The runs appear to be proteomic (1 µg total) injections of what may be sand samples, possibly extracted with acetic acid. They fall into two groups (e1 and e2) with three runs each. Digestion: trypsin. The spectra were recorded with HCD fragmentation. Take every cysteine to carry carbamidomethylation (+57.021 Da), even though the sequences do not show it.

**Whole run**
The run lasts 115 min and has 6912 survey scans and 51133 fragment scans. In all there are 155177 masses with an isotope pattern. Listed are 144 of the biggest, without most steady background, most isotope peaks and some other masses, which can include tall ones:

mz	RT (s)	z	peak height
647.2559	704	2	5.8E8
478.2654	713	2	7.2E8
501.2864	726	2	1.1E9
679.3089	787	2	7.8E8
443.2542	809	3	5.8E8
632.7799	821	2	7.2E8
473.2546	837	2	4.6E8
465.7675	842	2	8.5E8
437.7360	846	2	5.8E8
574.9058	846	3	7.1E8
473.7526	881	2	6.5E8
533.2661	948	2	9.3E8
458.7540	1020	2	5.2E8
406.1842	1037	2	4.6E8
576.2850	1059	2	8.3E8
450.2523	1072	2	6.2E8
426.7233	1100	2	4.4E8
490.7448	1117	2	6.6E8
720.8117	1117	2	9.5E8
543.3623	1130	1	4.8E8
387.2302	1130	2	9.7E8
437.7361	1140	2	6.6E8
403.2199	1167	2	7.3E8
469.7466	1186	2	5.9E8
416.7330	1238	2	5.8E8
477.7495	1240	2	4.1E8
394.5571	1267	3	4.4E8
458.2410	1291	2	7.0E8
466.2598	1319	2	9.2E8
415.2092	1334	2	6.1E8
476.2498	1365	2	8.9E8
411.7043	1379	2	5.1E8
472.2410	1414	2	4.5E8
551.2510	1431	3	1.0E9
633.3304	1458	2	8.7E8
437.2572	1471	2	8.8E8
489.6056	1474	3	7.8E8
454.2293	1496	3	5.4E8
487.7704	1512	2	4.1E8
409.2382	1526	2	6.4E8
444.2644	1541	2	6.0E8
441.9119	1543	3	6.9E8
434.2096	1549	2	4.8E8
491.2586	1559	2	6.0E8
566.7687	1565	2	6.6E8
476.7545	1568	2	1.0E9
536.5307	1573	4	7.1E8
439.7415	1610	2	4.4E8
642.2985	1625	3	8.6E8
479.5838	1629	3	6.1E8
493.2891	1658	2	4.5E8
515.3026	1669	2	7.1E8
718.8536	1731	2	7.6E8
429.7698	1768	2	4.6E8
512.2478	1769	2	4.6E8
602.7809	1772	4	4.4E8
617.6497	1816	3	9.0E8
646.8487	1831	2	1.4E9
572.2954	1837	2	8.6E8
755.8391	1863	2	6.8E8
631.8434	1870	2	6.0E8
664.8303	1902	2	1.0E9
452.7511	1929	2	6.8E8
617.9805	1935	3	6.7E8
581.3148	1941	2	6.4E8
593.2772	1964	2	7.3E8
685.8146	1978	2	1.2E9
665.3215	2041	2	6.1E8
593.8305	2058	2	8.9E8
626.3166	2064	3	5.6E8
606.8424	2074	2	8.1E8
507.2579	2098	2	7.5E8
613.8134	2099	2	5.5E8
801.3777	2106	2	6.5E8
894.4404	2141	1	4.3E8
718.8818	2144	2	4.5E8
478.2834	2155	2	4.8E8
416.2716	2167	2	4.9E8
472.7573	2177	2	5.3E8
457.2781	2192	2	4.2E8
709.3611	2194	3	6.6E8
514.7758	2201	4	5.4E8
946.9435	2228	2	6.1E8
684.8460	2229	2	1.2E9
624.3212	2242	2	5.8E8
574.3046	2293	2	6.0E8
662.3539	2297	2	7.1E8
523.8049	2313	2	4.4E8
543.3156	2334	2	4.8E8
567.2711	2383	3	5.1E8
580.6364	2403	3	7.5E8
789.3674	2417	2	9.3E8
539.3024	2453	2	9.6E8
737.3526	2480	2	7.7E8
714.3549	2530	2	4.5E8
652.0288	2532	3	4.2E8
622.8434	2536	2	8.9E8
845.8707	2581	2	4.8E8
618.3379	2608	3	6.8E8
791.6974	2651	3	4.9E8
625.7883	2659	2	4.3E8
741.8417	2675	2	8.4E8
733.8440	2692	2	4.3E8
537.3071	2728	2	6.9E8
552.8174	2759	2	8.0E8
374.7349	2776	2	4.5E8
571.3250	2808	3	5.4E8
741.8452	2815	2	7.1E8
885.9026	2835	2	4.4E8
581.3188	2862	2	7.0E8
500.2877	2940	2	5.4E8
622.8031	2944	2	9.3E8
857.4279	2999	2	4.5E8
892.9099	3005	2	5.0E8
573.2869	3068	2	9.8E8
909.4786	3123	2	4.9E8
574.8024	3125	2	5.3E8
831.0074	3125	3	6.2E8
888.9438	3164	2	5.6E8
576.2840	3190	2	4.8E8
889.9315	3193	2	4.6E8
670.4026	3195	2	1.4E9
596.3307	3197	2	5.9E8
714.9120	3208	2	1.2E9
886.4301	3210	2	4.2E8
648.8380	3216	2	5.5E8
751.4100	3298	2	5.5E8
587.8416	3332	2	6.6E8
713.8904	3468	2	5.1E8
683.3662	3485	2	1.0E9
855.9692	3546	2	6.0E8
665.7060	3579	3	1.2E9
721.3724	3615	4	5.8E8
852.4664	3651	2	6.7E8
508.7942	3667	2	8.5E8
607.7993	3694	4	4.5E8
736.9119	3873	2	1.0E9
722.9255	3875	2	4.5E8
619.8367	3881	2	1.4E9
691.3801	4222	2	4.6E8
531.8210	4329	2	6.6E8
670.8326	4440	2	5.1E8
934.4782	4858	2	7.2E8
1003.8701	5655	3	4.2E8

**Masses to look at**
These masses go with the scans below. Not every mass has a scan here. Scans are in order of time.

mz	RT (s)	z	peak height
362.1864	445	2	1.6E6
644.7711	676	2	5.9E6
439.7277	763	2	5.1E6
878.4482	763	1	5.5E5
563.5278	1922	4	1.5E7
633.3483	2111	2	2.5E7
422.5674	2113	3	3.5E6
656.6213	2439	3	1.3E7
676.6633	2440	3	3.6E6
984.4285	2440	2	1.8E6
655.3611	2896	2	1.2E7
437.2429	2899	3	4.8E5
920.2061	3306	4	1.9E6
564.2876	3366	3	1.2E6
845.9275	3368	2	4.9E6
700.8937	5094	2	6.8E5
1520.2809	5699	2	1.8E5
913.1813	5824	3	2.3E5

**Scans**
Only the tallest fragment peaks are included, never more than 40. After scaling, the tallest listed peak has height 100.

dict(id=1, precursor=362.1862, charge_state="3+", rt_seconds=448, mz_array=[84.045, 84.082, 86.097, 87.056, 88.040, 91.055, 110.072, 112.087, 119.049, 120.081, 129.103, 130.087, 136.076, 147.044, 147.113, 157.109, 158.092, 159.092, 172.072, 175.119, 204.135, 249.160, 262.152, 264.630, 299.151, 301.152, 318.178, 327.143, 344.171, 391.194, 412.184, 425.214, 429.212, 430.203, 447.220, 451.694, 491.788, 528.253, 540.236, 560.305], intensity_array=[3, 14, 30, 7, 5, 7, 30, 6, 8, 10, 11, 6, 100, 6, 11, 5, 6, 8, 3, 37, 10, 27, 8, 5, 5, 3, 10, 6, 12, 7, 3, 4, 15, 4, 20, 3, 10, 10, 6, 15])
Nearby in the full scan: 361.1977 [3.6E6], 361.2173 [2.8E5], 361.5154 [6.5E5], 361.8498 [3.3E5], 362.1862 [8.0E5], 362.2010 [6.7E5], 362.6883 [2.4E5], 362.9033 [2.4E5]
Match: VNGGNLHESR as its M+2 isotope
Certainty: 0.70
Fragment assignments:
- y1, 175.119
- Imm-L/I, 86.097
- Imm-H, 110.072
- y4, 528.253
- y2, 262.152
- Imm-N, 87.056
- y3, 391.194
- Imm-R-NH3, 112.087
- y1-NH3, 158.092
- y1-H2O, 157.109
- y4++, 264.630
- Imm-E-H2O, 84.045

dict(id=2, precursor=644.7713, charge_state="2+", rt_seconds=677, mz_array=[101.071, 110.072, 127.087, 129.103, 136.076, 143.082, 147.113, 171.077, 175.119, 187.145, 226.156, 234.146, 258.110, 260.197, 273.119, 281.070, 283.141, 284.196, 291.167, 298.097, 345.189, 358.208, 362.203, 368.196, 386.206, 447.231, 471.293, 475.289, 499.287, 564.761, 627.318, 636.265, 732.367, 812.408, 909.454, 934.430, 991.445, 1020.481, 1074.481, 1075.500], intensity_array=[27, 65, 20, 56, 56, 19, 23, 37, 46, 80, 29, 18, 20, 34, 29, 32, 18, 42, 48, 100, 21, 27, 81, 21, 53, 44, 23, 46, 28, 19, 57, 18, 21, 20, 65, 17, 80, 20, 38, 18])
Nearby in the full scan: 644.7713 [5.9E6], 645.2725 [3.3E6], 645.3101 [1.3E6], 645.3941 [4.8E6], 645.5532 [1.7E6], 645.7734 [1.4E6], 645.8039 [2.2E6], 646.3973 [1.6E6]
Match: CHGSDAVDSANR
Certainty: 0.99
Fragment assignments:
- b2, 298.097
- y10, 991.445
- Imm-H, 110.072
- y1, 175.119
- y4, 447.231
- SAN internal, 273.119
- y7, 732.367
- y11++, 564.761
- p-NH3++, 636.265
- y9, 934.430

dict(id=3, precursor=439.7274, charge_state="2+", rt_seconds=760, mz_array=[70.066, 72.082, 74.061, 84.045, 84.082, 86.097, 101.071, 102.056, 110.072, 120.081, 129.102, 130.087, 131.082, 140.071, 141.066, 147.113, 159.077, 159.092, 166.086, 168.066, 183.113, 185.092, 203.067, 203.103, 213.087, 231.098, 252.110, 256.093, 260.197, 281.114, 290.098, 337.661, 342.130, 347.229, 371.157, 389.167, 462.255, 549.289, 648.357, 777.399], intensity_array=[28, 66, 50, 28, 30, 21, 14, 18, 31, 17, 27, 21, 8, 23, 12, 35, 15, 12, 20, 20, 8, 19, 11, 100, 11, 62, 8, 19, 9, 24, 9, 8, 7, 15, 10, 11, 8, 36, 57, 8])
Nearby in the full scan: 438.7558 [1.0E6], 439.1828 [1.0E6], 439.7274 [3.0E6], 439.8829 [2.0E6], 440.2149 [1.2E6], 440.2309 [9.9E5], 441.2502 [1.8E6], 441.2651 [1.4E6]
Match: TEVSDSIK
Certainty: 0.99
Fragment assignments:
- a2, 203.103
- Imm-V, 72.082
- b2, 231.098
- y6, 648.357
- a1, 74.061
- y5, 549.289
- y1, 147.113
- Imm-K-NH3, 84.082
- Imm-E-H2O, 84.045
- y1-H2O, 129.102
- y1-NH3, 130.087
- Imm-L/I, 86.097
- Imm-E, 102.056
- y3, 347.229
- VSDS internal, 389.167
- b2-H2O, 213.087
- SD internal, 203.067
- y2, 260.197
- SDS internal, 290.098
- y7, 777.399
- y4, 462.255

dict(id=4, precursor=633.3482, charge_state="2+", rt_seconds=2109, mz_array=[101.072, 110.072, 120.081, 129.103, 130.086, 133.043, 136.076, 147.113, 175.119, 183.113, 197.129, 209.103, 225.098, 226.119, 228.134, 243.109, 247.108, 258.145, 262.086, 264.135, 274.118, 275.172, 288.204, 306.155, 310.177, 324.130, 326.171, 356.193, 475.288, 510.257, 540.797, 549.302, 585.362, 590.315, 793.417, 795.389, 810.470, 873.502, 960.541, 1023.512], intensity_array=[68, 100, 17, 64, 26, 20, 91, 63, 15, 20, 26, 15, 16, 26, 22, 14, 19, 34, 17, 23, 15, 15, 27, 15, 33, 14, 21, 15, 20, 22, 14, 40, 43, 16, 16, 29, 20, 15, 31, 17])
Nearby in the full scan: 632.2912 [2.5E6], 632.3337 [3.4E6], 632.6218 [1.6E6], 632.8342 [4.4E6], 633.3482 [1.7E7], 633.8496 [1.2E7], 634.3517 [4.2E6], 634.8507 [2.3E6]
Match: PAHSAVLDSLQK
Certainty: 0.99
Fragment assignments:
- Imm-H, 110.072
- Imm-Q, 101.072
- y1-H2O, 129.103
- y1, 147.113
- y10++, 549.302
- y2-NH3, 258.145
- y9, 960.541
- y1-NH3, 130.086
- y4, 475.288
- y5, 590.315
- b3, 306.155
- y2, 275.172
- y8, 873.502

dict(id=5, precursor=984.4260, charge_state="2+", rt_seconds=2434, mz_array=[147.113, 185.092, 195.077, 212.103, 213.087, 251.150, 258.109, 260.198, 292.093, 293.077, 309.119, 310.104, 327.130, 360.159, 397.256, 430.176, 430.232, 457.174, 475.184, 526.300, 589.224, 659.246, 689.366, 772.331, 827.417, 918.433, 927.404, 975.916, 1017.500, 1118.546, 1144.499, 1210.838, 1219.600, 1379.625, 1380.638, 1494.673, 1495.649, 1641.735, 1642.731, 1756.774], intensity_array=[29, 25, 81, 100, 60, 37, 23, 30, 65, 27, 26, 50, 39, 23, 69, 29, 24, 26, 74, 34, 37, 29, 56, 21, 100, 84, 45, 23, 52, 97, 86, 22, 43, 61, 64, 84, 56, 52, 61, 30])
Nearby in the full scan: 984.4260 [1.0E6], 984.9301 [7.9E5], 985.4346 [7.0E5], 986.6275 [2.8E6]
Match: NPDFDCTTVNDYEHIK
Certainty: 0.99
Fragment assignments:
- b2, 212.103
- y9, 1118.546
- y7, 918.433
- y12, 1494.673
- b2-NH3, 195.077
- PDFD internal, 475.184
- y3, 397.256
- y11 M+1, 1380.638
- y13 M+1, 1642.731
- y11, 1379.625
- PD internal, 213.087
- y5, 689.366
- y13, 1641.735
- y8, 1017.500
- b3-NH3, 310.104
- y15++, 927.404
- y10, 1219.600
- b3, 327.130
- b5, 589.224
- HI internal, 251.150
- y4, 526.300
- y2, 260.198
- y1, 147.113
- b3-H2O, 309.119
- b4-NH3, 457.174
- PD-CO internal, 185.092
- p-NH3++, 975.916

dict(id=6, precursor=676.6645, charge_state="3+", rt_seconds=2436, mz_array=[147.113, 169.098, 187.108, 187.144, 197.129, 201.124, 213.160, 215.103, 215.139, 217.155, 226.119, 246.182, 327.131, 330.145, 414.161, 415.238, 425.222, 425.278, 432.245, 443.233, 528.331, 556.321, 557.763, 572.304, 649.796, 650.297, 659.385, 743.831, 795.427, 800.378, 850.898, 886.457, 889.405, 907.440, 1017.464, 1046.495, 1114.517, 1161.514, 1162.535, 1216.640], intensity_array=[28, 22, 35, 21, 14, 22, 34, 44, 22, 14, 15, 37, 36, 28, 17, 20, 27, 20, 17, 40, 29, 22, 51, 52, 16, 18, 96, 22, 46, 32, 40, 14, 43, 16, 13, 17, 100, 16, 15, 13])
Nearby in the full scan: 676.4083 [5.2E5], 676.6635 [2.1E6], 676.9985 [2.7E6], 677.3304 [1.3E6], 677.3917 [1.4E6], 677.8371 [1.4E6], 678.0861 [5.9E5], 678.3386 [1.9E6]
Match: VDITLSTHDCGGLSPNDVK
Certainty: 0.99
Fragment assignments:
- y5, 572.304
- b2, 215.103
- y16++, 850.898
- y2, 246.182
- PND internal, 327.131
- a2, 187.108
- y15++, 800.378
- y1, 147.113
- b8-H2O++, 425.222
- y14++, 743.831
- y12++ M+1, 650.297
- SPND internal, 414.161
- y10, 1046.495
- y11, 1161.514
- y12++, 649.796
- y17++, 907.440
- y9, 886.457

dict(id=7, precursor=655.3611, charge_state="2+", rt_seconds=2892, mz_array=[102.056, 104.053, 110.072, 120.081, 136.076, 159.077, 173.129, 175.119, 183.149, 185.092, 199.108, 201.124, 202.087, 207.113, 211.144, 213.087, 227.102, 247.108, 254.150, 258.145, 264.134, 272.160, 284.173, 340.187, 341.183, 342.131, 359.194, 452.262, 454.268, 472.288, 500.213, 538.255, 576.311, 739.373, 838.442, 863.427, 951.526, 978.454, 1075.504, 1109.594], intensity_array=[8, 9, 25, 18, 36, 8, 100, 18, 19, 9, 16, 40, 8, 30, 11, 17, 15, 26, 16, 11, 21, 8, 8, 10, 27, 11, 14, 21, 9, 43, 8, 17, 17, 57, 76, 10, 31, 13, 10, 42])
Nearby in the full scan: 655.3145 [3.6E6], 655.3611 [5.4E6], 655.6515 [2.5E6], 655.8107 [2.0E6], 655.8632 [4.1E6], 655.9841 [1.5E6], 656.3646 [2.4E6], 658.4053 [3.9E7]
Match: SLGTIVYNTVSR
Certainty: 0.99
Fragment assignments:
- a2, 173.129
- y7, 838.442
- y6, 739.373
- y10, 1109.594
- b2, 201.124
- Imm-Y, 136.076
- y8, 951.526
- b4-H2O, 341.183
- y1, 175.119
- y5, 576.311
- LGT-H2O internal, 254.150
- b4, 359.194
- b3, 258.145
- b5-H2O, 454.268
- LGT internal, 272.160
- GT internal, 159.077
Apparently also in the isolation window: SFPDEFDPTVR/2 at m/z 655.31, with y4 472.288, y7 863.427, y8 978.454, y9 1075.504

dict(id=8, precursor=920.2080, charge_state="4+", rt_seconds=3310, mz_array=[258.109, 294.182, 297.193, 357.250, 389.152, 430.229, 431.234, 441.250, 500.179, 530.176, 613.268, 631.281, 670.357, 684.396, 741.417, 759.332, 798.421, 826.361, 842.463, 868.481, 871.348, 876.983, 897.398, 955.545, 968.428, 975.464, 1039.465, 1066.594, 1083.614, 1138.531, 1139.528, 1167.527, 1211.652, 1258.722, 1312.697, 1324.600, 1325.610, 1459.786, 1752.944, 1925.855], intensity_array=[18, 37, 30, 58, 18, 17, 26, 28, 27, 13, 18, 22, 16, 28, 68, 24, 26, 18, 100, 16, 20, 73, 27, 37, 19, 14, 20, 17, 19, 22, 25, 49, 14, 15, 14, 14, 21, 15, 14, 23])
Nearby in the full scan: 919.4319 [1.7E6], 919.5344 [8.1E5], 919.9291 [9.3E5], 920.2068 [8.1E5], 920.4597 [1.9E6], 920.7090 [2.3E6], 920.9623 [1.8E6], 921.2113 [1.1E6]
Match: EMEQLQPAKPSDDDAAAQPPVFTQQLTGPTEPLK
Certainty: 0.90
Fragment assignments:
- y8, 842.463
- y16++, 876.983
- y7, 741.417
- y3, 357.250
- y9, 955.545
- PPV internal, 294.182
- PAK internal, 297.193
- y6, 684.396
- PPVF internal, 441.250
- b4-H2O, 500.179
- b6, 759.332
- b18, 1925.855
- b5, 631.281
- y10, 1083.614
- b5-H2O, 613.268
- EQ internal, 258.109
- MEQ internal, 389.152
- y10-NH3, 1066.594
- y16-NH3++, 868.481
- PPVFTQ internal, 670.357
- y13, 1459.786
- y16, 1752.944
- y12, 1312.697
- y11, 1211.652
- PSDDD internal, 530.176

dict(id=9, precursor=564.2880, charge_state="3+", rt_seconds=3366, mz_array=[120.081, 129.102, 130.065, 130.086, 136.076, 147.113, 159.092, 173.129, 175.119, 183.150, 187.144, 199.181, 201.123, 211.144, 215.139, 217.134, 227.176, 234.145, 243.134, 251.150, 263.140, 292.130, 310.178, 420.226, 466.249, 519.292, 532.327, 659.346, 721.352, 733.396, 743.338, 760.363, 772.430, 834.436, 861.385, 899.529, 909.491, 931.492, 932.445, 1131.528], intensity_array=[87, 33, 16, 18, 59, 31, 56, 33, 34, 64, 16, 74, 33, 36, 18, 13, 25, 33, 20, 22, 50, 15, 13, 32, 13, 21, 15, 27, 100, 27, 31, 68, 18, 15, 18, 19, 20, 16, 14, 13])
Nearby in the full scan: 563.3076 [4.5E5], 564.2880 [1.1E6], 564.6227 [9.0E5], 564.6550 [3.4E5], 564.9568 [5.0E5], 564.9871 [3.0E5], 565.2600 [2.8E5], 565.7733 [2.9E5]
Match: PLYQGSNPISDVWSK
Certainty: 0.99
Fragment assignments:
- y6, 721.352
- b7, 760.363
- a2, 183.150
- Imm-Y, 136.076
- Imm-W, 159.092
- b2, 211.144
- y1-H2O, 129.102
- y2, 234.145
- IS internal, 201.123
- IS-CO internal, 173.129
- y3, 420.226
- b7-NH3, 743.338
- y1, 147.113
- y4, 519.292
- y1-NH3, 130.086
- y8, 931.492
- y7, 834.436
- YQ internal, 292.130
- y8++, 466.249

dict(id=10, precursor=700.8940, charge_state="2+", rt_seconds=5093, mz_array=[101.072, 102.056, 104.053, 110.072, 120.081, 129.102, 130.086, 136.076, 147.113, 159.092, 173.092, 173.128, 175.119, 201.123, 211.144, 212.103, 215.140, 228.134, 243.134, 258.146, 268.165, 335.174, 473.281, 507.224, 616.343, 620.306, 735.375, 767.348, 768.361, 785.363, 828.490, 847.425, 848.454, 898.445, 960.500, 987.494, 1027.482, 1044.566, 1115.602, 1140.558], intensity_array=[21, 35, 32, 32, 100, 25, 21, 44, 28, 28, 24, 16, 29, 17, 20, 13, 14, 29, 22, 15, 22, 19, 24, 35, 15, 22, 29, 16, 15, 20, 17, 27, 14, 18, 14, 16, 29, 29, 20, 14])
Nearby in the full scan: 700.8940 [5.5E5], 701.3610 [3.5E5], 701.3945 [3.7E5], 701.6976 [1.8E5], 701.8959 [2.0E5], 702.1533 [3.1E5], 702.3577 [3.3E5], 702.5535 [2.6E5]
Match: ATIASEIVELAQR
Certainty: 0.99
Fragment assignments:
- Imm-E, 102.056
- y1, 175.119
- y9, 1044.566
- b2, 173.092
- b3-H2O, 268.165
- Imm-Q, 101.072
- y10, 1115.602
- y7, 828.490
- y5, 616.343

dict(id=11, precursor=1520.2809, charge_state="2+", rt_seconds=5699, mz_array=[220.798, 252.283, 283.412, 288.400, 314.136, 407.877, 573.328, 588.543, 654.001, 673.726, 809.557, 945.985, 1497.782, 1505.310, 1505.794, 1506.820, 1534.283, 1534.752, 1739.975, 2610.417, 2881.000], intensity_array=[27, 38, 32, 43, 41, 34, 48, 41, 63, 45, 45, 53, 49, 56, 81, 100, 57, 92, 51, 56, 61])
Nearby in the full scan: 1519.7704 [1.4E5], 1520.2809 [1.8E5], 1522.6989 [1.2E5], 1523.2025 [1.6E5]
Match: DTVVVRTYVEDQEFHISSFEERLIK
Certainty: 0.40
Fragment assignments:
- b13, 1534.752
- y12, 1505.794

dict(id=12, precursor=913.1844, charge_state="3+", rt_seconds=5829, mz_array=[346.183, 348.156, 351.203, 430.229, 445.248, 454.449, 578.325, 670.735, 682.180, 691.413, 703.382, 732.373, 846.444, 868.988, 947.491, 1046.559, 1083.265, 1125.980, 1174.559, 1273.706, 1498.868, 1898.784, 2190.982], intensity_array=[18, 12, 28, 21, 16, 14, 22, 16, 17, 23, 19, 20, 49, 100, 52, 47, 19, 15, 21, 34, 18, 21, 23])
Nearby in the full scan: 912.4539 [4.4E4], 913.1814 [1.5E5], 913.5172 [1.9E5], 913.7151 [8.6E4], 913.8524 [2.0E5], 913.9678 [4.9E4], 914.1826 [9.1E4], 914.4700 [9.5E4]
Match: FAELSVLAGIPPGVINIVTGSGSLVGNR
Certainty: 0.90
Fragment assignments:
- y18++, 868.988
- y10, 947.491
- y9, 846.444
- y11, 1046.559
- PPGV internal, 351.203
- y3, 346.183
- y4, 445.248
- b3, 348.156

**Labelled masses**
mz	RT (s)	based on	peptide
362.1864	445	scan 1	VNGGNLHESR as its M+2 isotope (uncertain)
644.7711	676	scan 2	CHGSDAVDSANR
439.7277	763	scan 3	TEVSDSIK
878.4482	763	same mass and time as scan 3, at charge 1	TEVSDSIK
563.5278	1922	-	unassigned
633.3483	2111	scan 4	PAHSAVLDSLQK
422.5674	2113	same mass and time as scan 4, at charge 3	PAHSAVLDSLQK
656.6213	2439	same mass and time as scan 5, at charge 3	NPDFDCTTVNDYEHIK
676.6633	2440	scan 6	VDITLSTHDCGGLSPNDVK
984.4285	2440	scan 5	NPDFDCTTVNDYEHIK
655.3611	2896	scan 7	SLGTIVYNTVSR
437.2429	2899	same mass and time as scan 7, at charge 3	SLGTIVYNTVSR
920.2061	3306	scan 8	EMEQLQPAKPSDDDAAAQPPVFTQQLTGPTEPLK
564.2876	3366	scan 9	PLYQGSNPISDVWSK
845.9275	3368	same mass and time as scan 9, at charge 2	PLYQGSNPISDVWSK
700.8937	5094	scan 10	ATIASEIVELAQR
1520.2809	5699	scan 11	DTVVVRTYVEDQEFHISSFEERLIK (only a guess)
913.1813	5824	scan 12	FAELSVLAGIPPGVINIVTGSGSLVGNR